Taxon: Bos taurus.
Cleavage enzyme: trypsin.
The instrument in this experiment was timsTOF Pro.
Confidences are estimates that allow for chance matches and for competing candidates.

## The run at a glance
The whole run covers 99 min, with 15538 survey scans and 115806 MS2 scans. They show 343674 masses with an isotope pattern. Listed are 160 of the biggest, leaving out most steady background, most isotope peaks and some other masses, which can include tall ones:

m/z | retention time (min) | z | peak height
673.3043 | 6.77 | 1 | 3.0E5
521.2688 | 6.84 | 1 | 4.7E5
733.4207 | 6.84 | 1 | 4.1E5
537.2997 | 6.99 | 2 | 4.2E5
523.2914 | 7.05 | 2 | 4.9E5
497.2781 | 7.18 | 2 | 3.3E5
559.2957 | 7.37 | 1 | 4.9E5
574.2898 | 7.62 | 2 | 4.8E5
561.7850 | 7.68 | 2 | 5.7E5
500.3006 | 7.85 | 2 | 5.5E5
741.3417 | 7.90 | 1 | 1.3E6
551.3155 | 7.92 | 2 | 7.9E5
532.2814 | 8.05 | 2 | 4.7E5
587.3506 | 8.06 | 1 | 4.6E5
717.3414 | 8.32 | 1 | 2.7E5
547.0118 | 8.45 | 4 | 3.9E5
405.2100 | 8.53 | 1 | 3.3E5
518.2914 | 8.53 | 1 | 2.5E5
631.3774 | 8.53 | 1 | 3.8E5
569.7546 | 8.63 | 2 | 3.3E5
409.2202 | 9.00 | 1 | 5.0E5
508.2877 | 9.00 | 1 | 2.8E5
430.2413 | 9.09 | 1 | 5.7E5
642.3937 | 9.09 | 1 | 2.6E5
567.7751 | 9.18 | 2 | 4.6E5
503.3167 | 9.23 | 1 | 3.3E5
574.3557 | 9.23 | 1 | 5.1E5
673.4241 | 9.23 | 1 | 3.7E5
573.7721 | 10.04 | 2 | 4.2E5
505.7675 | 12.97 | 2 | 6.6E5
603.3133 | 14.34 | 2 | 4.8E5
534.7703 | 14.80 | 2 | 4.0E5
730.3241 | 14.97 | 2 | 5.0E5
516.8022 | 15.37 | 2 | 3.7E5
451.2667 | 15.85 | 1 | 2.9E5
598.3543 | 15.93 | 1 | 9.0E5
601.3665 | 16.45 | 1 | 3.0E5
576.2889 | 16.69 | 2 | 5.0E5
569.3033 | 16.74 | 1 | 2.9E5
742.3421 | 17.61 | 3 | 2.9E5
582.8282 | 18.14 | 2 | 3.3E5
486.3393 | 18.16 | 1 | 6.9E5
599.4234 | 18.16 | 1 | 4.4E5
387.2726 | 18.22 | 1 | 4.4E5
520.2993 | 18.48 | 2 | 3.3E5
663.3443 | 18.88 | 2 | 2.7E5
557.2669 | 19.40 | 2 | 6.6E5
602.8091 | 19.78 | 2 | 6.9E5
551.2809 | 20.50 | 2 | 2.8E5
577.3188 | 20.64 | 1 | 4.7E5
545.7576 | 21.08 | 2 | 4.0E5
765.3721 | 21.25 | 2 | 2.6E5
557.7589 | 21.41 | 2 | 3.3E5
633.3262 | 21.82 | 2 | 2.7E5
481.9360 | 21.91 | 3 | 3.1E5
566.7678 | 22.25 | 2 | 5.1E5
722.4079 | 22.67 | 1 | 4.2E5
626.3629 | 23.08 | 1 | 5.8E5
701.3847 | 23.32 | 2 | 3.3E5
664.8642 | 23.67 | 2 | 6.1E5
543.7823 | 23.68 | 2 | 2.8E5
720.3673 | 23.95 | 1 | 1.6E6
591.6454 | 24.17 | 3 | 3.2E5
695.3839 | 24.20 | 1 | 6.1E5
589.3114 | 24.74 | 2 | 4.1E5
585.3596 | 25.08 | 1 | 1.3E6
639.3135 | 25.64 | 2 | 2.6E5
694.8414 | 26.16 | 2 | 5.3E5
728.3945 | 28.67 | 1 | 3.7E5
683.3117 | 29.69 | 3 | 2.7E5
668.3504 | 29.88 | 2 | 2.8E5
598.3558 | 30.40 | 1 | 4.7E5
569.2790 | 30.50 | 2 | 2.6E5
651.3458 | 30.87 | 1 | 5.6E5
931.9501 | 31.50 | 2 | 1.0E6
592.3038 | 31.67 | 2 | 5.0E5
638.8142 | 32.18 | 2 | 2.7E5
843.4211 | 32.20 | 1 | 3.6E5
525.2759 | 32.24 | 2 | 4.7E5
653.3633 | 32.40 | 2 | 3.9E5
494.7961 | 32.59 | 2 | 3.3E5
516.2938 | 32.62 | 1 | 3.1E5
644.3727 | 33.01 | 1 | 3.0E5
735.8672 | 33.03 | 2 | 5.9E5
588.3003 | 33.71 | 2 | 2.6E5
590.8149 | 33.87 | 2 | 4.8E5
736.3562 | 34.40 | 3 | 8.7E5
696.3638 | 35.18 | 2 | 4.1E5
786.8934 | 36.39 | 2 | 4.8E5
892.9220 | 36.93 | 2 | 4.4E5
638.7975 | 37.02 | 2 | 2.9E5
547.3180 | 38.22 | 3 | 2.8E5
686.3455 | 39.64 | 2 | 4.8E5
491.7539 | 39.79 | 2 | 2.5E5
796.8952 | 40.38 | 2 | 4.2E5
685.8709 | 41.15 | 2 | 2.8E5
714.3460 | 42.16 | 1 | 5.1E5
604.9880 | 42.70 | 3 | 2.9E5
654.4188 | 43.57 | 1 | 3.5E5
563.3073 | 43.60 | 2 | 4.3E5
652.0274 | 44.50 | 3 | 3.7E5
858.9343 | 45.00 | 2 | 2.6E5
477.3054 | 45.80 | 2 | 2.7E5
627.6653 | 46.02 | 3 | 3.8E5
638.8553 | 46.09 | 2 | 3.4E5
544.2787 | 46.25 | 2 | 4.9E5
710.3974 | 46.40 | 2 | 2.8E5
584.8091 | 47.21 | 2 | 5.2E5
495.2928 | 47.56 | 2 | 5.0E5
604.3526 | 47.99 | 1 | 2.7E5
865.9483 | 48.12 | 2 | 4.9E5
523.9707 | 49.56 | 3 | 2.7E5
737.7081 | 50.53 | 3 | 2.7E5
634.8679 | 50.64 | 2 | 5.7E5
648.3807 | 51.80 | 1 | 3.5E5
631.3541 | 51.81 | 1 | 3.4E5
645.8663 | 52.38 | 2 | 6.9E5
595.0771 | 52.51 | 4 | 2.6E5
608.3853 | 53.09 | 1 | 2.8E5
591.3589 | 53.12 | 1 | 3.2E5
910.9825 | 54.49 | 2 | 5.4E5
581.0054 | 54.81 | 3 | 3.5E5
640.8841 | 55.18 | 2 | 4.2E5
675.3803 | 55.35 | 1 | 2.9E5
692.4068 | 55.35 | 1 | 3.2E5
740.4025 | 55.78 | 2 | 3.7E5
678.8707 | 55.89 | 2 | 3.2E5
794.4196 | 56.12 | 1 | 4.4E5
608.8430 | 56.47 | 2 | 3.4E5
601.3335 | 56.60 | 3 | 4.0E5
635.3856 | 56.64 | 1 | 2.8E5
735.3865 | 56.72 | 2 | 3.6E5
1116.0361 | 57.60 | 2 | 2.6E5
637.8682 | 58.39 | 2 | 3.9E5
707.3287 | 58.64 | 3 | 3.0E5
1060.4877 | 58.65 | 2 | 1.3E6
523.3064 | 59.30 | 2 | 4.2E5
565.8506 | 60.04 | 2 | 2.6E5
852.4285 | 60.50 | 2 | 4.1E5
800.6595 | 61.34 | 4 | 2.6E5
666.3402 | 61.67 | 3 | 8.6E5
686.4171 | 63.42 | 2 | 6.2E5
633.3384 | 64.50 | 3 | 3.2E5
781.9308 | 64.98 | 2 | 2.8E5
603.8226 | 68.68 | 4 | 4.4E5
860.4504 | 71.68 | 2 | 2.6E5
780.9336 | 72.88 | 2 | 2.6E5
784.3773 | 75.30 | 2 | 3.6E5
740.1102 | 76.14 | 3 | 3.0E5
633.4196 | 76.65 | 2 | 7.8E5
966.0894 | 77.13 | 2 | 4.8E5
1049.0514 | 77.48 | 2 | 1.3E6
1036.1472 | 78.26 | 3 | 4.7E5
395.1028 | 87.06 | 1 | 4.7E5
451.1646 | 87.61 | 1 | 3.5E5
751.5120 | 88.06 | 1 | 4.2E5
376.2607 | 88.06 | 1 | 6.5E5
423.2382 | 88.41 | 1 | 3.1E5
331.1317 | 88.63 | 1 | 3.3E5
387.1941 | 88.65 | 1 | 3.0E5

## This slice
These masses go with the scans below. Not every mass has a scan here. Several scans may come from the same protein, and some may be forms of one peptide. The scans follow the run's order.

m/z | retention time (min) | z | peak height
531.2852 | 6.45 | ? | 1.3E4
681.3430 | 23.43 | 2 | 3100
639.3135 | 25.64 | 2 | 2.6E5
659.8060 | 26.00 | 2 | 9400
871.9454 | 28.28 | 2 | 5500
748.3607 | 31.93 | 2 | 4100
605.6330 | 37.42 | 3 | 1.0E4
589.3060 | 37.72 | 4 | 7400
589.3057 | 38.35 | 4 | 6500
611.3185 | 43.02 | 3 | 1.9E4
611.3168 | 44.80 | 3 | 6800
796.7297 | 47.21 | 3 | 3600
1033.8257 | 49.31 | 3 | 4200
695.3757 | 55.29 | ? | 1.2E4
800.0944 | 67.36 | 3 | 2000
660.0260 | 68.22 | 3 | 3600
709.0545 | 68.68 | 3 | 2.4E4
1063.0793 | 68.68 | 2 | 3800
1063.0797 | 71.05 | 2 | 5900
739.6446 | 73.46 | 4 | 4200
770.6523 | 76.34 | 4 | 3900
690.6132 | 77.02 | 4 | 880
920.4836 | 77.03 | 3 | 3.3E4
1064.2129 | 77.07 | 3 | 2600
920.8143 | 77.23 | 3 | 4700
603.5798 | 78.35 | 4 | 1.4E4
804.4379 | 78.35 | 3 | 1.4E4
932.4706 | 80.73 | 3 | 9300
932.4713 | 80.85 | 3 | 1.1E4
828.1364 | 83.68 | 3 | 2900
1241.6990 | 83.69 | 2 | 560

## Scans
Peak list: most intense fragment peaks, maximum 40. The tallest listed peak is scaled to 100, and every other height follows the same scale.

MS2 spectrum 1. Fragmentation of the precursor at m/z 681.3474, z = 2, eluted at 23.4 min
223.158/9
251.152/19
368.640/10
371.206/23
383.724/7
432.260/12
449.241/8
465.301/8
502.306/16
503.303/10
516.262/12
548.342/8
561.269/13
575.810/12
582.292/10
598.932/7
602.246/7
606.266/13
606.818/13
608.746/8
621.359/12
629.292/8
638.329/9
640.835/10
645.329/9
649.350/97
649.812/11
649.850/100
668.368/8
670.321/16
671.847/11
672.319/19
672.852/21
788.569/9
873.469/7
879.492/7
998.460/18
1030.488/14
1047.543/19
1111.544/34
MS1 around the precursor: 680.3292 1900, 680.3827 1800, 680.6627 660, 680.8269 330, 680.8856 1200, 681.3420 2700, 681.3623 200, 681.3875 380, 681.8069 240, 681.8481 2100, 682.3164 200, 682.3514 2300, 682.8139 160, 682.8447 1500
Fragment assignments: y5 at 502.306, y9 at 998.460, y10 at 1111.544, b2 at 251.152, y4-18 at 371.206, y10-64 at 1047.543, a2 at 223.158, parent-64^2+ at 649.350, parent-64^2+ isotope at 649.850
Ranking:
- HLIEM(+15.99)GYLQGGK, probability 90%
From: N-acylneuraminate cytidylyltransferase (CMAS, Q3SZM5)

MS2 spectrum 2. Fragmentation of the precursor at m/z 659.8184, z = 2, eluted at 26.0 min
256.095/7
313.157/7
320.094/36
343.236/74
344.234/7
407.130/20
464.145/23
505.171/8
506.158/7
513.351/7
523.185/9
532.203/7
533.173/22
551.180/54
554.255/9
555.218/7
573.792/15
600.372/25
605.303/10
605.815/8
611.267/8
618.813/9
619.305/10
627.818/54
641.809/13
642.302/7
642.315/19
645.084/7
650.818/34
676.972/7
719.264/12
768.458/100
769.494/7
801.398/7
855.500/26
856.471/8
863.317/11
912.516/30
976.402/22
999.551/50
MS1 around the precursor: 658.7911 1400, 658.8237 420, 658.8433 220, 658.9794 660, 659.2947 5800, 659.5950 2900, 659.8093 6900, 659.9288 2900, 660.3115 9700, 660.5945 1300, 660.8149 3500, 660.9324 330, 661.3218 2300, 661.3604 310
Fragment assignments: y3 at 343.236, y6 at 600.372, y8 at 768.458, y9 at 855.500, y10 at 912.516, y11 at 999.551, y12^2+ at 573.792, b2 at 320.094, b3 at 407.130, b4 at 464.145, b5 at 551.180, b7 at 719.264, b9 at 863.317, b10 at 976.402, b2-64 at 256.095, b5-18 at 533.173, a5 at 523.185, parent-64^2+ at 627.818, parent-18^2+ at 650.818
Ranking:
- (+57.02)-DM(+15.99)SGSPASGIPVK, probability 90%
From: a variant or close relative of Complement C4 (C4, P01030)

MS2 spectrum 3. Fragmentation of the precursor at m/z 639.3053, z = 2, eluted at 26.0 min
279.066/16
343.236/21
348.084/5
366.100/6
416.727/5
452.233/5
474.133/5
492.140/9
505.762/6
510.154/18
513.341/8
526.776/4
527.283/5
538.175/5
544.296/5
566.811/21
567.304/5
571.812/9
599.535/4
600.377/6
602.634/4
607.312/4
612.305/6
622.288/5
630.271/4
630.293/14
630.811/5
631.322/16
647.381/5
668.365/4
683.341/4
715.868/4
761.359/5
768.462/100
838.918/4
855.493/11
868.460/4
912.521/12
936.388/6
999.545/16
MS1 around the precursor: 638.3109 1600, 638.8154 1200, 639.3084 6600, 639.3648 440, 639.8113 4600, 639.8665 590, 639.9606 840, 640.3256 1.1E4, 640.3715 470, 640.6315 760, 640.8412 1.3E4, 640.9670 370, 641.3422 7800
Relative to scan 2, the neutral mass is about 41.03 Da lighter. Shared peaks include scan 2's y3, y6, y8, y9, y10 and y11. Shifted by that mass: that scan's b2 to 279.066, b3 to 366.100, b5 to 510.154.
Fragment assignments: y3 at 343.236, y5 at 513.341, y6 at 600.377, y8 at 768.462, y9 at 855.493, y10 at 912.521, y11 at 999.545, b2 at 279.066, b3 at 366.100, b5 at 510.154, b3-18 at 348.084, b5-18 at 492.140, parent-18^2+ at 630.293
Ranking:
- DM(+31.99)SGSPASGIPVK, probability 90%
From: a variant or close relative of Complement C4 (C4, P01030)

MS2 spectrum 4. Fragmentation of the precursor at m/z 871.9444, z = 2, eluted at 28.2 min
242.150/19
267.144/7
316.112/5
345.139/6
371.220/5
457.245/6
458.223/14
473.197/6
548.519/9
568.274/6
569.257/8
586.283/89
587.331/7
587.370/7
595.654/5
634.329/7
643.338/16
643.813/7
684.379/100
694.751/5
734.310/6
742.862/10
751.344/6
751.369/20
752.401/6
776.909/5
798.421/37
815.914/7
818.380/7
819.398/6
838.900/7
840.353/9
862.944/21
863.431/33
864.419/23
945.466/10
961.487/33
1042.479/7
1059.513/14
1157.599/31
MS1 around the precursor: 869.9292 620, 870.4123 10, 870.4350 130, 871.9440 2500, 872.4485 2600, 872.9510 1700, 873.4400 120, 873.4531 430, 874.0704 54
Fragment assignments: y5 at 587.331, y6 at 684.379, y7 at 798.421, y8 at 961.487, y10 at 1157.599, y11^2+ at 643.338, y13^2+ at 751.369, b2 at 242.150, b4 at 458.223, b5 at 586.283, b8 at 945.466, b9 at 1059.513, y13-17^2+ at 742.862, b5-18 at 568.274, b5-17 at 569.257, b9-17 at 1042.479, parent-18^2+ at 862.944, parent-17^2+ at 863.431, int. QTD at 345.139, int. QTDQ at 473.197
Ranking:
- LQTDQPVYNPGQQVR, probability 99%
From: a variant or close relative of Complement C4 (C4, P01030)

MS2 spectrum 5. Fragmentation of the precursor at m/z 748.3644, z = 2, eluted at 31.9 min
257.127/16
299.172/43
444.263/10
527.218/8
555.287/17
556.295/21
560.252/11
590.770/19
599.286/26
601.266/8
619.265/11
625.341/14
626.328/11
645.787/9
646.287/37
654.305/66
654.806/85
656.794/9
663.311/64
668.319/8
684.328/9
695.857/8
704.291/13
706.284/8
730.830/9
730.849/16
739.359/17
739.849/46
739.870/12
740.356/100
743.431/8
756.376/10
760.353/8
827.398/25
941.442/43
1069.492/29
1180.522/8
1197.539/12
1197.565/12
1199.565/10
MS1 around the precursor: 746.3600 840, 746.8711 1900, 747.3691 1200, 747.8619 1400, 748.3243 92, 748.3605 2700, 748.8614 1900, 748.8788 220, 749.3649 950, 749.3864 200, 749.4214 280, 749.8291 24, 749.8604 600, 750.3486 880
Fragment assignments: y4 at 625.341, y5 at 740.356, y6 at 827.398, y7 at 941.442, y8 at 1069.492, y9 at 1197.565, y9^2+ at 599.286, y10^2+ at 663.311, b3 at 299.172, b5 at 555.287, b7 at 756.376, y9-17 at 1180.522, y9-17^2+ at 590.770, y10-18^2+ at 654.305, y10-17^2+ at 654.806, parent-18^2+ at 739.359, parent-17^2+ at 739.849, int. QQ at 257.127
Ranking:
- GLQQQNSDW(+15.99)YLK, probability 70%
From: Ras GTPase-activating-like protein IQGAP1 (IQGAP1, A0A3Q1MIB0), if the peptide is right

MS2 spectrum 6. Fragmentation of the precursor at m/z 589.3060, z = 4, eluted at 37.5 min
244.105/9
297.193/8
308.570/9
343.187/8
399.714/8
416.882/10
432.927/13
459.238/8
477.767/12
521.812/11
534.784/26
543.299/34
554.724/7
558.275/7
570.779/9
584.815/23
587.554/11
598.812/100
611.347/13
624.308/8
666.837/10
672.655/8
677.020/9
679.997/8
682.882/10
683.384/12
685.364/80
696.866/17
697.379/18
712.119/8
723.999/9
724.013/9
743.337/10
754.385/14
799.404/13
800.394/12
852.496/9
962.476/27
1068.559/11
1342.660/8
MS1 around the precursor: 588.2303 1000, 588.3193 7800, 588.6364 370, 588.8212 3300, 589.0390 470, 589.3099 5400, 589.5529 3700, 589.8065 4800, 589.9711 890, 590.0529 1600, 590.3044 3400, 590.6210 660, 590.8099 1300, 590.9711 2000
Fragment assignments: y6 at 685.364, y6^2+ at 343.187, y7 at 799.404, y8 at 962.476, b5 at 611.347, b7 at 852.496, b9 at 1068.559, b9^2+ at 534.784, b10^2+ at 598.812, b12^2+ at 696.866
Ranking:
- RGHLFLQTDQPVYNPGQQ(+0.98)VR, probability 45%
- RGHLFLQTDQPVYNPGQ(+0.98)QVR, probability 40%
The doubt is over which residue is modified.
From: a variant or close relative of Complement C4 (C4, P01030)

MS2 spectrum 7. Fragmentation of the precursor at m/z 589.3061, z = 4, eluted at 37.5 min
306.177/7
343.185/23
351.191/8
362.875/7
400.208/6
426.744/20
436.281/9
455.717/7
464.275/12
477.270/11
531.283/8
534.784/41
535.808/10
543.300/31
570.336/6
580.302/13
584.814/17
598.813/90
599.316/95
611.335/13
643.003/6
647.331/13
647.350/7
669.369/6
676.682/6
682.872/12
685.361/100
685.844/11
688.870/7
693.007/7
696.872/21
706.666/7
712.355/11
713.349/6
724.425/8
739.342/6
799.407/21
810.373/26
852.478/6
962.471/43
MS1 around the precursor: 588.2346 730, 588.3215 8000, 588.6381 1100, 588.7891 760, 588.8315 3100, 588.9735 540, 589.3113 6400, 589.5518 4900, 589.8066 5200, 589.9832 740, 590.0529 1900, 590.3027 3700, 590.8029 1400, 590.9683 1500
Fragment assignments: y4 at 531.283, y6 at 685.361, y6^2+ at 343.185, y7 at 799.407, y7^2+ at 400.208, y8 at 962.471, b3 at 351.191, b4 at 464.275, b5 at 611.335, b5^2+ at 306.177, b6 at 724.425, b7 at 852.478, b7^2+ at 426.744, b8^2+ at 477.270, b9^2+ at 534.784, b10^2+ at 598.813, b11^2+ at 647.331, b12^2+ at 696.872, a4 at 436.281, parent-18^4+ at 584.814, b10^2+ isotope at 599.316
Ranking:
- RGHLFLQTDQPVYNPGQQ(+0.98)VR, probability 50%
- RGHLFLQTDQPVYNPGQ(+0.98)QVR, probability 45%
The doubt is over which residue is modified.
From: a variant or close relative of Complement C4 (C4, P01030)

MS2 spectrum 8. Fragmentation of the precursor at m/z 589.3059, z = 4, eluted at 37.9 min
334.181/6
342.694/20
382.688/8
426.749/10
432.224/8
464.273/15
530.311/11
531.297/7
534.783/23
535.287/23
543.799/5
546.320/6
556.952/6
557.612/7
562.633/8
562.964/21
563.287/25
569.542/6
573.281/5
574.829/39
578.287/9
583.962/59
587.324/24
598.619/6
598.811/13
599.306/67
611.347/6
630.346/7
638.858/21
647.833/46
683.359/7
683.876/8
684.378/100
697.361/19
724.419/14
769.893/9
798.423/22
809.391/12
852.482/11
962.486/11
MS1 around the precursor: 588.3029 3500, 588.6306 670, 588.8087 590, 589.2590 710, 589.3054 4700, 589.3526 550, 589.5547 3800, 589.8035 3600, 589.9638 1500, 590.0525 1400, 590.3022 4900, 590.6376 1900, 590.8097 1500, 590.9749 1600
Compared with scan 4, this peptide measures about 611.32 Da heavier. Shared peaks include scan 4's y5, y6 and y7.
Fragment assignments: y4 at 530.311, y5 at 587.324, y6 at 684.378, y6^2+ at 342.694, y7 at 798.423, b4 at 464.273, b5 at 611.347, b6 at 724.419, b7 at 852.482, b7^2+ at 426.749, b9^2+ at 534.783, b10^2+ at 599.306, b11^2+ at 647.833, b11^3+ at 432.224, b12^2+ at 697.361, b14^3+ at 557.612, y6-17^2+ at 334.181, b13-18^2+ at 769.893, b9^2+ isotope at 535.287
Ranking:
- RGHLFLQTDQ(+0.98)PVYNPGQQVR, probability 95%
From: a variant or close relative of Complement C4 (C4, P01030)

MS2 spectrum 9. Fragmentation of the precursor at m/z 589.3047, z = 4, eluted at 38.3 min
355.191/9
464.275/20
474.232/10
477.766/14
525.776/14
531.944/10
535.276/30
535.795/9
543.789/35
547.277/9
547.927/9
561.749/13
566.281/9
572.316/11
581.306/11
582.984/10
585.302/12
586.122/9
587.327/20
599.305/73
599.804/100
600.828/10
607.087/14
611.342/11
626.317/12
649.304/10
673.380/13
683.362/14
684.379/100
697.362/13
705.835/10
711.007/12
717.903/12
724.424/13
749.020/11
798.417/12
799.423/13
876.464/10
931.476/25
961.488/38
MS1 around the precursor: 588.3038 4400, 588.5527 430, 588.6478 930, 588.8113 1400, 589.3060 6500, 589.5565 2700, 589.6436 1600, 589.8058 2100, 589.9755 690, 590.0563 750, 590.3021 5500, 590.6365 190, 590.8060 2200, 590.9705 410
Same precursor as scan 8 and at about the same time. A modification may sit on another residue here, which would move the fragments between the two sites. Shared peaks include that scan's b4, b5, b6, b10^2+, b12^2+, y5, y6 and y7.
Fragment assignments: y5 at 587.327, y6 at 684.379, y7 at 798.417, y8 at 961.488, b4 at 464.275, b5 at 611.342, b6 at 724.424, b8^2+ at 477.766, b9^2+ at 535.276, b10^2+ at 599.305, b12^2+ at 697.362, int. PVYN at 474.232, b10^2+ isotope at 599.804
Ranking:
- RGHLFLQ(+0.98)TDQPVYNPGQQVR, probability 95%
From: a variant or close relative of Complement C4 (C4, P01030)

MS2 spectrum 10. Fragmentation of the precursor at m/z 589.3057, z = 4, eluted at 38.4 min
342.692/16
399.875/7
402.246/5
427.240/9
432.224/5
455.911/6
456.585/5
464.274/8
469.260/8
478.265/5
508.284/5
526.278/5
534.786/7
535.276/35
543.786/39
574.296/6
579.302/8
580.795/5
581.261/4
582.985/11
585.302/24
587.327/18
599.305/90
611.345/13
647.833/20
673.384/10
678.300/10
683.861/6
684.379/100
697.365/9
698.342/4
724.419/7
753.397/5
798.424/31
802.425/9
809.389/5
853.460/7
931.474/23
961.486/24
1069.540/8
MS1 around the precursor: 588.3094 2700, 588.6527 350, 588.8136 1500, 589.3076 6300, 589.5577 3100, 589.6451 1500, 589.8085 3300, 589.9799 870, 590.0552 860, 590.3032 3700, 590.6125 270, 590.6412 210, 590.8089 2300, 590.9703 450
The same precursor as scan 8 and at about the same time. A modification may sit on another residue here, which would move the fragments between the two sites. Shared peaks include that scan's b10^2+, b11^2+, b11^3+, b12^2+, y5, y6, y6^2+ and y7.
Fragment assignments: y3 at 402.246, y5 at 587.327, y6 at 684.379, y6^2+ at 342.692, y7 at 798.424, y8 at 961.486, y10^2+ at 579.302, b4 at 464.274, b5 at 611.345, b6 at 724.419, b7 at 853.460, b7^2+ at 427.240, b9 at 1069.540, b9^2+ at 535.276, b10^2+ at 599.305, b10^3+ at 399.875, b11^2+ at 647.833, b11^3+ at 432.224, b12^2+ at 697.365, b9-18^2+ at 526.278
Ranking:
- RGHLFLQ(+0.98)TDQPVYNPGQQVR, probability 98%
From: a variant or close relative of Complement C4 (C4, P01030)

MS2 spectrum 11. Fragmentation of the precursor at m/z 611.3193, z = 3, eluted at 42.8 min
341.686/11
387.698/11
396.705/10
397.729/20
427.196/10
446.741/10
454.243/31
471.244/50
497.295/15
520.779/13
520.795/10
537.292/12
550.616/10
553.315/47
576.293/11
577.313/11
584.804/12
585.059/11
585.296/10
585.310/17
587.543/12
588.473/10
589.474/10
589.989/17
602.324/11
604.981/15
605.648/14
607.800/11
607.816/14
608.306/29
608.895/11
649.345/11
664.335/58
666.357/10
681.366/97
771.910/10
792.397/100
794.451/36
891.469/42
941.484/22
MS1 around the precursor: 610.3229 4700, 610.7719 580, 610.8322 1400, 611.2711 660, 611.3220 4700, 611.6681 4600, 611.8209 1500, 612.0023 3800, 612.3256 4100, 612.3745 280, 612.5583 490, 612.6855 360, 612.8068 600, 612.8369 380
Fragment assignments: y4 at 577.313, y5 at 664.335, y6 at 792.397, y6^2+ at 396.705, y7 at 891.469, y9^2+ at 576.293, b4 at 454.243, b5 at 553.315, b6 at 681.366, b7 at 794.451, b7^2+ at 397.729, b8 at 941.484, b8^2+ at 471.244, b9^2+ at 520.779, b10^2+ at 584.804, y6-18^2+ at 387.698, parent-64^3+ at 589.989, parent-17^3+ at 605.648, b10^2+ isotope at 585.310
Ranking:
- RAPEVQLM(+15.99)VQSSW(+15.99)LR, probability 70%
From: a variant or close relative of Complement C4 (C4, P01030), if the peptide is right

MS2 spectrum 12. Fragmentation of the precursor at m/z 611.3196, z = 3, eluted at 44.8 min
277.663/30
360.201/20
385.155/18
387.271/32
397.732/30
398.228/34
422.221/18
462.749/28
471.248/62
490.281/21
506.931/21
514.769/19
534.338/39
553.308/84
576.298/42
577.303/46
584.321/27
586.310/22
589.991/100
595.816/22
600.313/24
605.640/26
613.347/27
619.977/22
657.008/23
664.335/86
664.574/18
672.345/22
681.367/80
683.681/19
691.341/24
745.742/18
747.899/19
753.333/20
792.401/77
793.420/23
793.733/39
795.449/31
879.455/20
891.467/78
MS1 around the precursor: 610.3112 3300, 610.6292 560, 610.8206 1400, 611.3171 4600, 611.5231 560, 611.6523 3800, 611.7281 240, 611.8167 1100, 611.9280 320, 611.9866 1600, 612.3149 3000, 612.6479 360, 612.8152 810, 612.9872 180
Fragment assignments: y3 at 490.281, y4 at 577.303, y5 at 664.335, y6 at 792.401, y7 at 891.467, y9^2+ at 576.298, b5 at 553.308, b6 at 681.367, b7^2+ at 397.732, b8^2+ at 471.248, parent-64^3+ at 589.991, parent-17^3+ at 605.640
Ranking:
- RAPEVQLM(+15.99)VQSSW(+15.99)LR, probability 70%
From: a variant or close relative of Complement C4 (C4, P01030), if the peptide is right

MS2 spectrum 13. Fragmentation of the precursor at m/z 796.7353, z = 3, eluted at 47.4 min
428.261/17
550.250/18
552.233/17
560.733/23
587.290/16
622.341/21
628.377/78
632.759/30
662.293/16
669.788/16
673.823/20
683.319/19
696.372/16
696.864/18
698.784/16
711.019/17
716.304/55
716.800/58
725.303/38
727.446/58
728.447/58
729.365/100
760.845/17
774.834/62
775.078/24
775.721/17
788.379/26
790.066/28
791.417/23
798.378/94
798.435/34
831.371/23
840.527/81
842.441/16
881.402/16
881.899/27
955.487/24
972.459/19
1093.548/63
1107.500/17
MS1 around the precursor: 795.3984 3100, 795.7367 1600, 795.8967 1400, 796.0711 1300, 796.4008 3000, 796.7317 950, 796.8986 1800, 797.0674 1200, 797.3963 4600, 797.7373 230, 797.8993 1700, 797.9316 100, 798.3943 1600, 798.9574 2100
Fragment assignments: y4 at 428.261, y6 at 628.377, y7 at 727.446, y8 at 840.527, b5 at 662.293, b9^2+ at 560.733, b11^2+ at 632.759, b13^2+ at 725.303, b14^2+ at 774.834, b15^2+ at 831.371, y16-17^2+ at 791.417, b13-18^2+ at 716.304, b13-17^2+ at 716.800, b18-17^2+ at 972.459
Ranking:
- NRDFEQNTDGSGQVIVSIGVPR, probability 90%
From: a variant or close relative of Complement C4 (C4, P01030)

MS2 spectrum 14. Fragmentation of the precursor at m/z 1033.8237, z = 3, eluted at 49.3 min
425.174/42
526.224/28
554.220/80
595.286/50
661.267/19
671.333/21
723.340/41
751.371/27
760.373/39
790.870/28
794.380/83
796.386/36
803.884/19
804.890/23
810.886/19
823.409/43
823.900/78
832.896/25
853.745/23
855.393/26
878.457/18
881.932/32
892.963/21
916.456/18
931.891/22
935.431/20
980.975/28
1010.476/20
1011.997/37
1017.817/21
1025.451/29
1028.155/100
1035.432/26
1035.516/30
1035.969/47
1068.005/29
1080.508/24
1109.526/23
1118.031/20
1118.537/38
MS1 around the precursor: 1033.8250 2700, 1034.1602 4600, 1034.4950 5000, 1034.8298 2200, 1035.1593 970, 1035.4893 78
Fragment assignments: y4 at 595.286, y5 at 723.340, y6 at 794.380, y9 at 1080.508, y15^2+ at 790.870, b5 at 425.174, b6 at 554.220, b14^2+ at 760.373, b15^2+ at 803.884, b17^2+ at 881.932, b20^2+ at 1010.476, b22^2+ at 1118.031, b14-18^2+ at 751.371, b22-17^2+ at 1109.526, a6 at 526.224, parent-17^3+ at 1028.155, b22^2+ isotope at 1118.537
Ranking:
- (-17.03)-QGGQAEPLQKEELQSGVDAANTAAQEYQR, probability 90%
From: Ras GTPase-activating-like protein IQGAP1 (IQGAP1, A0A3Q1MIB0)

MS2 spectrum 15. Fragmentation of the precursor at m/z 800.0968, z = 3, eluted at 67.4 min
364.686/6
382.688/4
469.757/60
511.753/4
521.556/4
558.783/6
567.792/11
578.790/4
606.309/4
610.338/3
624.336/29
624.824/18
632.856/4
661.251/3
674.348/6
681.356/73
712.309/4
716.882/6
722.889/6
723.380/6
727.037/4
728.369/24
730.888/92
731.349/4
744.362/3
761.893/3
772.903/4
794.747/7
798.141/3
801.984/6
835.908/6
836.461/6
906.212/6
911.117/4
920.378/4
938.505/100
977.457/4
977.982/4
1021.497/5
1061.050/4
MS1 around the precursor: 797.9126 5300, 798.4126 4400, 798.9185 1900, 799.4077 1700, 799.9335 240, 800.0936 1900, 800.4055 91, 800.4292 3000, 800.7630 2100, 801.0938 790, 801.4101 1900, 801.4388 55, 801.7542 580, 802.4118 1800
Fragment assignments: y6 at 728.369, y6^2+ at 364.686, y8 at 938.505, y8^2+ at 469.757, y11^2+ at 632.856, b9 at 1021.497, b10^2+ at 567.792, b11^2+ at 624.336, b12^2+ at 681.356, b13^2+ at 730.888, b10-18^2+ at 558.783
Ranking:
- SLSSDRDFILLNVPIPQEQAR, probability 90%
From: a variant or close relative of Complement C4 (C4, P01030)

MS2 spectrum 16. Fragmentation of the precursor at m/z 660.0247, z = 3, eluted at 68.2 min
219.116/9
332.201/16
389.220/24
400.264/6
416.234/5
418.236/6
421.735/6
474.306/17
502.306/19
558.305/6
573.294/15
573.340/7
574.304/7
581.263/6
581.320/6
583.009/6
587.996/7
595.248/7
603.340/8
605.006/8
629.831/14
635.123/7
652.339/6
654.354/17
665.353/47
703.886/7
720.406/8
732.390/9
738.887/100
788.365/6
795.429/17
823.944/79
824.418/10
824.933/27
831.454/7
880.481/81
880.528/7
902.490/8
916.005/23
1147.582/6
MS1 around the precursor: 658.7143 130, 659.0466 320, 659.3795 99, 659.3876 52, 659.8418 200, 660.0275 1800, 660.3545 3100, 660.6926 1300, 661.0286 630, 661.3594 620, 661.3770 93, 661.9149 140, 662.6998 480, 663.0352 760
Fragment assignments: y4 at 418.236, y6 at 603.340, y7 at 732.390, y8 at 831.454, y8^2+ at 416.234, y9 at 902.490, y11^2+ at 573.294, y12^2+ at 629.831, y13^2+ at 665.353, y14^2+ at 738.887, y15^2+ at 795.429, y16^2+ at 823.944, y17^2+ at 880.481, y18^2+ at 916.005, b2 at 219.116, b3 at 332.201, b4 at 389.220, b5 at 502.306, b7 at 720.406, a5 at 474.306, parent-17^3+ at 654.354
Ranking:
- FALGIFAINEAVEKGDVGK, probability 99%
From: Ras GTPase-activating-like protein IQGAP1 (IQGAP1, A0A3Q1MIB0)

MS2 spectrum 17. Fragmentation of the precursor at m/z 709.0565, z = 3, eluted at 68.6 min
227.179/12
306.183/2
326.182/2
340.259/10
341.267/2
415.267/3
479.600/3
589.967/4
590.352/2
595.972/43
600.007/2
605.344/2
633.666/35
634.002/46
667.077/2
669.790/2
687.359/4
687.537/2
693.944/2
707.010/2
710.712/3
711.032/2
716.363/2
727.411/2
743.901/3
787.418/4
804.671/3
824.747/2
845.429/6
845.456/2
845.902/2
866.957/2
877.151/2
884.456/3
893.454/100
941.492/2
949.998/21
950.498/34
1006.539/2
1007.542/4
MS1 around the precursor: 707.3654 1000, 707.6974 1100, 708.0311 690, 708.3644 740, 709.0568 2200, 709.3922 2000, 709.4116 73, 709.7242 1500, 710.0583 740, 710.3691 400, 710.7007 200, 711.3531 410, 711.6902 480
Fragment assignments: y6 at 590.352, y7 at 727.411, y12^2+ at 687.359, y13^2+ at 743.901, y14^2+ at 787.418, y16^2+ at 893.454, y16^3+ at 595.972, y17^2+ at 949.998, y17^3+ at 633.666, y18^2+ at 1006.539, b2 at 227.179, b3 at 340.259, y16-18^2+ at 884.456, y17-17^2+ at 941.492, y17^3+ isotope at 634.002, y17^2+ isotope at 950.498
Ranking:
- LLLPDSLTTW(+15.99)EIHGVSLSK, probability 35%
From: a variant or close relative of Complement C4 (C4, P01030), if the peptide is right

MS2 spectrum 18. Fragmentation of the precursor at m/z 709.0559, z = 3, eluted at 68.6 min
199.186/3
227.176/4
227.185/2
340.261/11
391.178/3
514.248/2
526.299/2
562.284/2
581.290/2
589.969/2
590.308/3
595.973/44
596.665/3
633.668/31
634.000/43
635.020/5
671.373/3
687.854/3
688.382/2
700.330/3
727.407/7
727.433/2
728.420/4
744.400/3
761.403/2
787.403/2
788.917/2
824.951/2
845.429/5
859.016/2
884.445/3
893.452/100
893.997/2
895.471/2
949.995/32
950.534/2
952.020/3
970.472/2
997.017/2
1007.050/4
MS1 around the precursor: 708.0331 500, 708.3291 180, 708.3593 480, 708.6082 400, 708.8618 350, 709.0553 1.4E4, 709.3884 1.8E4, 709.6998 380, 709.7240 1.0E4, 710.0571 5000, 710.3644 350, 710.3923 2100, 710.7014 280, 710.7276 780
Fragment assignments: y7 at 727.407, y14^2+ at 787.403, y16^2+ at 893.452, y16^3+ at 595.973, y17^2+ at 949.995, y17^3+ at 633.668, b2 at 227.176, b3 at 340.261, y16-18^2+ at 884.445, int. PDSLT at 514.248, y17^3+ isotope at 634.000
Ranking:
- LLLPDSLTTW(+15.99)EIHGVSLSK, probability 35%
From: a variant or close relative of Complement C4 (C4, P01030), if the peptide is right

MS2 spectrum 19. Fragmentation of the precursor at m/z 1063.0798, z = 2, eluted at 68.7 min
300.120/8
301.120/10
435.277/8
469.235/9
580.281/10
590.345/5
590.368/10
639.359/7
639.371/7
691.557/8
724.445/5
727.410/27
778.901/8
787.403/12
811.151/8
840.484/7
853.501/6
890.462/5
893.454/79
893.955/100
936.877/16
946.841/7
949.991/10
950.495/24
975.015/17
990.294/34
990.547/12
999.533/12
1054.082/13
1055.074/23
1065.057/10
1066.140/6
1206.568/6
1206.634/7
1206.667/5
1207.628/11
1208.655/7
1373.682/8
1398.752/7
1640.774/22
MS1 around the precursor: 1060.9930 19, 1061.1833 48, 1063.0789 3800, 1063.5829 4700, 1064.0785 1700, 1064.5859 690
Fragment assignments: y6 at 590.345, y7 at 727.410, y8 at 840.484, y12 at 1373.682, y14^2+ at 787.403, y16^2+ at 893.454, y17^2+ at 949.991, b6 at 639.371, b8 at 853.501, b12 at 1398.752, y14-17^2+ at 778.901, parent-18^2+ at 1054.082, int. PDS at 300.120, y16^2+ isotope at 893.955
Ranking:
- LLLPDSLTTW(+15.99)EIHGVSLSK, probability 70%
From: a variant or close relative of Complement C4 (C4, P01030), if the peptide is right

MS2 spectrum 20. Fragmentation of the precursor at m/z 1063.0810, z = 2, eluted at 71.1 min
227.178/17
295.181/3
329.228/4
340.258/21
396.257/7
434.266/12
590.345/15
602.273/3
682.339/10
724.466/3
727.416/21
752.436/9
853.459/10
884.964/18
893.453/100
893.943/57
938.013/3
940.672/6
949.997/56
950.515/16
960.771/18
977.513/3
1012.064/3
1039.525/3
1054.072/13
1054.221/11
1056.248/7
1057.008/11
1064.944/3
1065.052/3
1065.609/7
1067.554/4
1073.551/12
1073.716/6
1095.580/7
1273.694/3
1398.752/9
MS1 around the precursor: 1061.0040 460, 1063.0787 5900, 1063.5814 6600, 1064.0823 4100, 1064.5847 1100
Fragment assignments: y4 at 434.266, y6 at 590.345, y7 at 727.416, y16^2+ at 893.453, y17^2+ at 949.997, b2 at 227.178, b3 at 340.258, b12 at 1398.752, parent-18^2+ at 1054.072
Ranking:
- LLLPDSLTTW(+15.99)EIHGVSLSK, probability 35%
From: a variant or close relative of Complement C4 (C4, P01030), if the peptide is right

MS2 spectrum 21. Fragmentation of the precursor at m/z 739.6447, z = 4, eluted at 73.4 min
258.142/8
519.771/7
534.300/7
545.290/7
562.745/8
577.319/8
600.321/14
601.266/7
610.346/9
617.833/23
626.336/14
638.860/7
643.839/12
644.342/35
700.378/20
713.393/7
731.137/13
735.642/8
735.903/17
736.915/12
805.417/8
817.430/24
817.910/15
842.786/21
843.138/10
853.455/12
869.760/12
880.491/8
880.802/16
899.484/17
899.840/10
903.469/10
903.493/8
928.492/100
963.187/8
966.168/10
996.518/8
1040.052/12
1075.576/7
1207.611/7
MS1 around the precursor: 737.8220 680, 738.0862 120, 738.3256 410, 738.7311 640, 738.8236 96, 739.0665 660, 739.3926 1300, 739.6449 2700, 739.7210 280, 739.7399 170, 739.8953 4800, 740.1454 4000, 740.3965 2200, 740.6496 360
Fragment assignments: y10^2+ at 600.321, y11^2+ at 643.839, y12^2+ at 700.378, y13^2+ at 735.903, y14^2+ at 817.430, y14^3+ at 545.290, y16^2+ at 903.469, y24^3+ at 842.786, y26^3+ at 899.484, y27^3+ at 928.492, b14^2+ at 626.336
Ranking:
- ATSGLLGAHASAITAYALSLTEAPEDLRR, probability 90%
From: a variant or close relative of Complement C4 (C4, P01030)

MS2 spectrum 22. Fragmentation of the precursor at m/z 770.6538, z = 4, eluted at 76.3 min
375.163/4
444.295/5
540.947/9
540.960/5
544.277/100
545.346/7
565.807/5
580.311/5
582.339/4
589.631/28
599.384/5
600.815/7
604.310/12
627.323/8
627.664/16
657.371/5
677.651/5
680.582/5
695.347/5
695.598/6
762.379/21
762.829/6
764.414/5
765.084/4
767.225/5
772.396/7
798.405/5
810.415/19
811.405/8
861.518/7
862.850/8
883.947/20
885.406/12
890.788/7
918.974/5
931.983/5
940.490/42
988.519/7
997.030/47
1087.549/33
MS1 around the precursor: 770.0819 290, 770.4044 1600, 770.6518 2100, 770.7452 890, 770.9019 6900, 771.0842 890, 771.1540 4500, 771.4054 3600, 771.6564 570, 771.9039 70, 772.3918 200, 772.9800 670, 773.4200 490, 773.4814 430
Fragment assignments: y5 at 604.310, y7 at 762.379, y10 at 1087.549, y10^2+ at 544.277, y11^2+ at 600.815, y12^2+ at 657.371, b14^2+ at 810.415, b15^2+ at 883.947, b15^3+ at 589.631, b16^2+ at 940.490, b16^3+ at 627.323, b17^2+ at 997.030, b16-17^2+ at 931.983, b17-17^2+ at 988.519
Ranking:
- KREVFAPSSIFQDNFLIPDISAP(+15.99)GTWK, probability 20%
- KREVFAPSSIFQDNFLIPDISAPGTW(+15.99)K, probability 15%
The doubt is over which residue is modified.
From: a variant or close relative of Complement C4 (C4, P01030), if the peptide is right

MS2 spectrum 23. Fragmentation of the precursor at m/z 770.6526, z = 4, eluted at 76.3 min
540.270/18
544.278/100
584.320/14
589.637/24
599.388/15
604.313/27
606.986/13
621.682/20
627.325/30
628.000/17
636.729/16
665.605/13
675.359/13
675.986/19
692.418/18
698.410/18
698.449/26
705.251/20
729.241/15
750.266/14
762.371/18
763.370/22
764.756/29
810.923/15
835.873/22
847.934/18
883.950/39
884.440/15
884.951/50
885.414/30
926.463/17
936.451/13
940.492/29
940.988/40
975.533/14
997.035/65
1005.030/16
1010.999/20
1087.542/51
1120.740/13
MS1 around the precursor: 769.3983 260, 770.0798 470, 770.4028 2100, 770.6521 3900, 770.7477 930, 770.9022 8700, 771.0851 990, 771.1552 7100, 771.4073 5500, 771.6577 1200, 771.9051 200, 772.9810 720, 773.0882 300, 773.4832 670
Fragment assignments: y5 at 604.313, y10 at 1087.542, y10^2+ at 544.278, b15^2+ at 883.950, b15^3+ at 589.637, b16^2+ at 940.492, b16^3+ at 627.325, b17^2+ at 997.035, b16^2+ isotope at 940.988
Ranking:
- KREVFAPSSIFQDNFLIPDISAP(+15.99)GTWK, probability 20%
- KREVFAPSSIFQDNFLIPDISAPGTW(+15.99)K, probability 15%
The doubt is over which residue is modified.
From: a variant or close relative of Complement C4 (C4, P01030), if the peptide is right

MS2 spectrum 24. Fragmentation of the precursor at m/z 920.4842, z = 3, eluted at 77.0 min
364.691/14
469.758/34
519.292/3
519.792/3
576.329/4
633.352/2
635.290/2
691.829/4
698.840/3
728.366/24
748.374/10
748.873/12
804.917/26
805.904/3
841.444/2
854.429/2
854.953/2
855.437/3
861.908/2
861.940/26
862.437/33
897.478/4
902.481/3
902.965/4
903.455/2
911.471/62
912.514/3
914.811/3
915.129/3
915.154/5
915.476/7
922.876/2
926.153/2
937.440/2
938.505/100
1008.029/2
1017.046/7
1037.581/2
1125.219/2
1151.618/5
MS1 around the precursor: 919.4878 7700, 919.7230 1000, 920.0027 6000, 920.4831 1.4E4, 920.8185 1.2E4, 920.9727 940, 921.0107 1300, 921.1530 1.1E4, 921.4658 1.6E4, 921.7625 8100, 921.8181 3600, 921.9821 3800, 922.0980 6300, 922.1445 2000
Against scan 15, this peptide measures about 361.16 Da heavier. Shared peaks include that scan's y6, y6^2+, y8 and y8^2+. Shifted by that mass, divided by the ion's charge: scan 15's b10^2+ to 748.374 (b13^2+ here), b11^2+ to 804.917 (b14^2+ here), b12^2+ to 861.940 (b15^2+ here), b13^2+ to 911.471 (b16^2+ here).
Fragment assignments: y6 at 728.366, y6^2+ at 364.691, y7 at 841.444, y8 at 938.505, y8^2+ at 469.758, y9 at 1037.581, y9^2+ at 519.292, y10 at 1151.618, b11^2+ at 635.290, b12^2+ at 691.829, b13^2+ at 748.374, b14^2+ at 804.917, b15^2+ at 861.940, b16^2+ at 911.471, b16-18^2+ at 902.481, b16-17^2+ at 902.965, b18-17^2+ at 1008.029, parent-17^3+ at 914.811, y9^2+ isotope at 519.792, b13^2+ isotope at 748.873, b15^2+ isotope at 862.437
Ranking:
- VDFSLSSDRDFILLNVPIPQEQAR, probability 90%
From: a variant or close relative of Complement C4 (C4, P01030)

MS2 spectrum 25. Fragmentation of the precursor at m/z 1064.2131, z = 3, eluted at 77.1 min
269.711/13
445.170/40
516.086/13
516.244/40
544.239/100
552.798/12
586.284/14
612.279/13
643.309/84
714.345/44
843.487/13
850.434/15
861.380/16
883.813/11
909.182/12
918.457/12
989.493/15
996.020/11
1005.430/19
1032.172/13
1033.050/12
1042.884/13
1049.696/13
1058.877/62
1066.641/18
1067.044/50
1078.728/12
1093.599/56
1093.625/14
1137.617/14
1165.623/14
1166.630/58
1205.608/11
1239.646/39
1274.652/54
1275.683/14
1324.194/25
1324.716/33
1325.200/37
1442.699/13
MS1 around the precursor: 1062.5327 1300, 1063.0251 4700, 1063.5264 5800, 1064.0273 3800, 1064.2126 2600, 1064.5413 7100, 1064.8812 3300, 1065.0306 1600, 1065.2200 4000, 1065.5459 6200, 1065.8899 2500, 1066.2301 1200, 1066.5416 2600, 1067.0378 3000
Fragment assignments: y21^2+ at 1093.599, y23^2+ at 1165.623, y25^2+ at 1274.652, y26^2+ at 1324.194, b4 at 445.170, b5 at 544.239, b6 at 643.309, b7 at 714.345, b8 at 861.380, b10 at 1005.430, a5 at 516.244
Ranking:
- (-17.03)-QGEFVVAM(+15.99)GSPFALQNTITSGIVSSAQRPAK, probability 60%
From: Serine protease HTRA2, mitochondrial (HTRA2, A0JNK3), if the peptide is right

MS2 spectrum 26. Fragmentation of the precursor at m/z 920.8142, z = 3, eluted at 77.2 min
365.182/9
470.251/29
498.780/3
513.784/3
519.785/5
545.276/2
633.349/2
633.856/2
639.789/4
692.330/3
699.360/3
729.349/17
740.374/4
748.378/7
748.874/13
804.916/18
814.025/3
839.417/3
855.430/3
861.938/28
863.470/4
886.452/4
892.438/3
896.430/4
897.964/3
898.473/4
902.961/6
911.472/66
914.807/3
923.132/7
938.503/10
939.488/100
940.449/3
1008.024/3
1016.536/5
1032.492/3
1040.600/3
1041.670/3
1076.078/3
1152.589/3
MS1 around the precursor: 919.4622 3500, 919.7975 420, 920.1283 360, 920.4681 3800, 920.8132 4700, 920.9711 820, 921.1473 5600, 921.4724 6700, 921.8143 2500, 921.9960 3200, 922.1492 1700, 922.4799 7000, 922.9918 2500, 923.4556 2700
Fragment assignments: y6 at 729.349, y6^2+ at 365.182, y8 at 939.488, y8^2+ at 470.251, y9^2+ at 519.785, y10 at 1152.589, y11^2+ at 633.349, b13^2+ at 748.378, b14^2+ at 804.916, b15^2+ at 861.938, b16^2+ at 911.472, b18^2+ at 1016.536, b16-17^2+ at 902.961, b18-17^2+ at 1008.024, parent-18^3+ at 914.807, y11^2+ isotope at 633.856, b13^2+ isotope at 748.874
Ranking:
- VDFSLSSDRDFILLNVPIPQEQ(+0.98)AR, probability 30%
- VDFSLSSDRDFILLNVPIPQ(+0.98)EQAR, probability 25%
The doubt is over which residue is modified.
From: a variant or close relative of Complement C4 (C4, P01030), if the peptide is right

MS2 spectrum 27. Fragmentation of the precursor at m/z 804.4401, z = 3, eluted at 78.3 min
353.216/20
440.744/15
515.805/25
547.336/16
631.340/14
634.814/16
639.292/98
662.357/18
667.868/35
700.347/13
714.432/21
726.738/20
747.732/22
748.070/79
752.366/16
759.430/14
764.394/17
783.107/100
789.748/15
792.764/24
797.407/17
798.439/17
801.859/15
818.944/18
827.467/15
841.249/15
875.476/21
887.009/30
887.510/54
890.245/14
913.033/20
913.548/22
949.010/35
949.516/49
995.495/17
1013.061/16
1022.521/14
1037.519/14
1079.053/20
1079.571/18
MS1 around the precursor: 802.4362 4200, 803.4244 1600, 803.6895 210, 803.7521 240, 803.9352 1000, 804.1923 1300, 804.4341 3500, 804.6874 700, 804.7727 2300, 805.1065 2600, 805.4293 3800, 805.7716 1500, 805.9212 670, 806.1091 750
Fragment assignments: y5 at 639.292, y6 at 752.366, y7^2+ at 440.744, y8 at 995.495, y11^2+ at 634.814, y15^2+ at 818.944, y16^2+ at 875.476, y17^2+ at 949.010, y18^2+ at 1013.061, y20^3+ at 747.732, b6 at 662.357, b10^2+ at 515.805, b17^2+ at 887.009, parent-64^3+ at 783.107, parent-18^3+ at 798.439, b17^2+ isotope at 887.510, y17^2+ isotope at 949.516
Ranking:
- AVTDKFLAAIISSVDKIPYGM(+15.99)R, probability 90%
From: Ras GTPase-activating-like protein IQGAP1 (IQGAP1, A0A3Q1MIB0)

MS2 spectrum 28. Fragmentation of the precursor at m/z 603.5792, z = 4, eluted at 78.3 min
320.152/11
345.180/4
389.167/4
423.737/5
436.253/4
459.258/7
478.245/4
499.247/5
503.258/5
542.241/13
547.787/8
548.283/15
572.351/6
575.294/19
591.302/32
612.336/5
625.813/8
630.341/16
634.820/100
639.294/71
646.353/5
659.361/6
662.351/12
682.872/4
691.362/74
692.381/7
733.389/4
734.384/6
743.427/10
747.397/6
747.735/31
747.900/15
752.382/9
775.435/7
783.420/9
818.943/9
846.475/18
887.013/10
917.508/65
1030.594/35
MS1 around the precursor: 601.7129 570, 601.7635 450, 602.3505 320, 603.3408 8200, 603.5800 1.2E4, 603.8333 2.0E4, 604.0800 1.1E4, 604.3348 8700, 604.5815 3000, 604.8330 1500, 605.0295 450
Same neutral mass as scan 27, at another charge and at about the same time. Recurring here: that scan's b6, b17^2+, y5, y6, y11^2+, y15^2+ and y20^3+.
Fragment assignments: y4 at 542.241, y5 at 639.294, y5^2+ at 320.152, y6 at 752.382, y9^2+ at 547.787, y10^2+ at 591.302, y11^2+ at 634.820, y12^2+ at 691.362, y13^2+ at 747.900, y14^2+ at 783.420, y15^2+ at 818.943, y20^3+ at 747.735, b6 at 662.351, b7 at 775.435, b8 at 846.475, b8^2+ at 423.737, b9 at 917.508, b9^2+ at 459.258, b10 at 1030.594, b11^2+ at 572.351, b17^2+ at 887.013, y5-64 at 575.294, y11-18^2+ at 625.813, y12-64^2+ at 659.361, int. SSVD at 389.167
Ranking:
- AVTDKFLAAIISSVDKIPYGM(+15.99)R, probability 99%
From: Ras GTPase-activating-like protein IQGAP1 (IQGAP1, A0A3Q1MIB0)

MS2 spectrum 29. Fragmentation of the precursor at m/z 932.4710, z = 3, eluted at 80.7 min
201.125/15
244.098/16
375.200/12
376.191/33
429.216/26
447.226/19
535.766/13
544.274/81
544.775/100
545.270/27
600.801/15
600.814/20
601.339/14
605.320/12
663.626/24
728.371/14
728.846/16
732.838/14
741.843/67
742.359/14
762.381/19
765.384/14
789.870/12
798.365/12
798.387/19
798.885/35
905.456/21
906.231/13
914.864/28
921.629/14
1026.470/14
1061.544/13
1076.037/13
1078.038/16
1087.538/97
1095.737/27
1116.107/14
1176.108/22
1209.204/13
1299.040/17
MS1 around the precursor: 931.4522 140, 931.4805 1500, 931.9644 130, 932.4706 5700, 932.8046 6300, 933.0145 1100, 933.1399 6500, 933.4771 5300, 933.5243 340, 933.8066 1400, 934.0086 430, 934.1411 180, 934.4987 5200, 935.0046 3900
Fragment assignments: no assignments
Ranking: unassigned

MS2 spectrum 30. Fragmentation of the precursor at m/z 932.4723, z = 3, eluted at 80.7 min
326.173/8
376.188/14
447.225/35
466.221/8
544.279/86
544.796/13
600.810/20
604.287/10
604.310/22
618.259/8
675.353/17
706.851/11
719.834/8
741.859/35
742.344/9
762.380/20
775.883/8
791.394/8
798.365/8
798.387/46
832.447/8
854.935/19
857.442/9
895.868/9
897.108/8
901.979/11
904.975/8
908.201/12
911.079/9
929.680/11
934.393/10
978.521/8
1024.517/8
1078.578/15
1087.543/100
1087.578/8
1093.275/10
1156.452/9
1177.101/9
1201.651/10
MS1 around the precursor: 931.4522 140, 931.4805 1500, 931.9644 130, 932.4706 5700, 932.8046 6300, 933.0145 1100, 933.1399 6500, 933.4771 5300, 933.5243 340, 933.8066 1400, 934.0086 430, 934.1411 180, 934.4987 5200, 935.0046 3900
Fragment assignments: no assignments
Ranking: no peptide assigned

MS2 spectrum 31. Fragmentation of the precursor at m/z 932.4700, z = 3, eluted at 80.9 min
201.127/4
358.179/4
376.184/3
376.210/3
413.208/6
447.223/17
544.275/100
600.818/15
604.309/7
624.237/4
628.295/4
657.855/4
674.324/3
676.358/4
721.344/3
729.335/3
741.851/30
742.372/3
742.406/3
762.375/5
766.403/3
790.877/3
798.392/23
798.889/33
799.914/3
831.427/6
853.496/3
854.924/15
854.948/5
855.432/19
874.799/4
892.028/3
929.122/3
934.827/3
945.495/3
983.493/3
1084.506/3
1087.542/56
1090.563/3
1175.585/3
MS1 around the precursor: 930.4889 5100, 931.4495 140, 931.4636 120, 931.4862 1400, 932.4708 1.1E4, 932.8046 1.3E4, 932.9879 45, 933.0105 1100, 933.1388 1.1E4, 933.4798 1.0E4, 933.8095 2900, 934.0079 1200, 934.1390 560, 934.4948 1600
Fragment assignments: no assignments
Ranking: no confident match

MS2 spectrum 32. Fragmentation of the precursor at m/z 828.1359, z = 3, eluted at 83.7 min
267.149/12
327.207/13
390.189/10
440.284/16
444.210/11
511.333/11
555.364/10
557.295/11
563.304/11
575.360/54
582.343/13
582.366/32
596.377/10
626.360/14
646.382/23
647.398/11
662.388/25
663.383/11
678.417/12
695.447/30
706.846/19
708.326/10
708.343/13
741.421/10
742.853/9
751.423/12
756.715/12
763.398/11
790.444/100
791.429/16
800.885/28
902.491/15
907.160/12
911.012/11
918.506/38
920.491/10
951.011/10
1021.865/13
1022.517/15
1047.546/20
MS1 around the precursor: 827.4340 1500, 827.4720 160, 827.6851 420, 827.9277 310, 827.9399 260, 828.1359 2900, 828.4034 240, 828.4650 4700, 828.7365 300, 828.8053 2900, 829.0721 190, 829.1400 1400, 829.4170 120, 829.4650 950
Fragment assignments: y5 at 575.360, y6 at 646.382, y8 at 790.444, y9 at 918.506, y10 at 1047.546, y18^2+ at 951.011, b3 at 327.207, b4 at 440.284, b5 at 511.333, b6 at 582.366, b7 at 695.447, b7-17 at 678.417, int. TNID at 444.210
Ranking:
- VNLLAALTNIDLALEQGSAPALFK, probability 90%
From: Ras GTPase-activating-like protein IQGAP1 (IQGAP1, A0A3Q1MIB0)

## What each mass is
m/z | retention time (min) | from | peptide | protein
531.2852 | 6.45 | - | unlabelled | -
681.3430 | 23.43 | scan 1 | HLIEM(+15.99)GYLQGGK | CMAS
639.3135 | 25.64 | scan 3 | DM(+31.99)SGSPASGIPVK | a variant or close relative of C4
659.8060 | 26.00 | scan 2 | (+57.02)-DM(+15.99)SGSPASGIPVK | a variant or close relative of C4
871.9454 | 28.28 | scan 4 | LQTDQPVYNPGQQVR | a variant or close relative of C4
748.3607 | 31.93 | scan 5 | GLQQQNSDW(+15.99)YLK (uncertain) | IQGAP1, if the peptide is right
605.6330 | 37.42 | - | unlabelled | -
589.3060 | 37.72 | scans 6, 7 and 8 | RGHLFLQTDQ(+0.98)PVYNPGQQVR | a variant or close relative of C4
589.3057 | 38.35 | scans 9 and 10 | RGHLFLQ(+0.98)TDQPVYNPGQQVR | a variant or close relative of C4
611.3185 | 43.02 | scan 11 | RAPEVQLM(+15.99)VQSSW(+15.99)LR (uncertain) | a variant or close relative of C4, if the peptide is right
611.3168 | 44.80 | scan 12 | RAPEVQLM(+15.99)VQSSW(+15.99)LR (uncertain) | a variant or close relative of C4, if the peptide is right
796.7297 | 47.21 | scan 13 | NRDFEQNTDGSGQVIVSIGVPR | a variant or close relative of C4
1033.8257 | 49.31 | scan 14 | (-17.03)-QGGQAEPLQKEELQSGVDAANTAAQEYQR | IQGAP1
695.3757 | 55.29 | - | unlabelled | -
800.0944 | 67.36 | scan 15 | SLSSDRDFILLNVPIPQEQAR | a variant or close relative of C4
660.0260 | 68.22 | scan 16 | FALGIFAINEAVEKGDVGK | IQGAP1
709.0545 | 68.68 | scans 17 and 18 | LLLPDSLTTW(+15.99)EIHGVSLSK (only a guess) | a variant or close relative of C4, if the peptide is right
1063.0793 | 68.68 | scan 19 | LLLPDSLTTW(+15.99)EIHGVSLSK (uncertain) | a variant or close relative of C4, if the peptide is right
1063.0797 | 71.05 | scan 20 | LLLPDSLTTW(+15.99)EIHGVSLSK (only a guess) | a variant or close relative of C4, if the peptide is right
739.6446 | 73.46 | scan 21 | ATSGLLGAHASAITAYALSLTEAPEDLRR | a variant or close relative of C4
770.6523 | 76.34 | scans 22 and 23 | KREVFAPSSIFQDNFLIPDISAP(+15.99)GTWK (only a guess) | a variant or close relative of C4, if the peptide is right
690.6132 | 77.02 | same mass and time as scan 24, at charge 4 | VDFSLSSDRDFILLNVPIPQEQAR | a variant or close relative of C4
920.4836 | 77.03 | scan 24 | VDFSLSSDRDFILLNVPIPQEQAR | a variant or close relative of C4
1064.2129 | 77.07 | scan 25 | (-17.03)-QGEFVVAM(+15.99)GSPFALQNTITSGIVSSAQRPAK (uncertain) | HTRA2, if the peptide is right
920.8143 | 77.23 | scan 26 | VDFSLSSDRDFILLNVPIPQEQ(+0.98)AR (only a guess) | a variant or close relative of C4, if the peptide is right
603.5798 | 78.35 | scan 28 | AVTDKFLAAIISSVDKIPYGM(+15.99)R | IQGAP1
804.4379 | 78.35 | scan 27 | AVTDKFLAAIISSVDKIPYGM(+15.99)R | IQGAP1
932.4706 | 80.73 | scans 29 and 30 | unlabelled | -
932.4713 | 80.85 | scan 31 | unlabelled | -
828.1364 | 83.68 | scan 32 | VNLLAALTNIDLALEQGSAPALFK | IQGAP1
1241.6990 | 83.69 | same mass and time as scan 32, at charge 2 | VNLLAALTNIDLALEQGSAPALFK | IQGAP1

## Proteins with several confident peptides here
- Scans 2, 3, 4, 6, 7, 8, 9, 10, 13, 15, 21 and 24: 7 peptides of Complement C4 (C4, P01030) or of its close relatives. Scans 11, 12, 17, 18, 19, 20, 22, 23 and 26 may belong here too.
- Scans 14, 16, 27, 28 and 32: 4 peptides of Ras GTPase-activating-like protein IQGAP1 (IQGAP1, A0A3Q1MIB0). These scans cover residues 303-326, 359-387, 623-641 and 1140-1161 of its 1657 residues. Scan 5 may belong here too.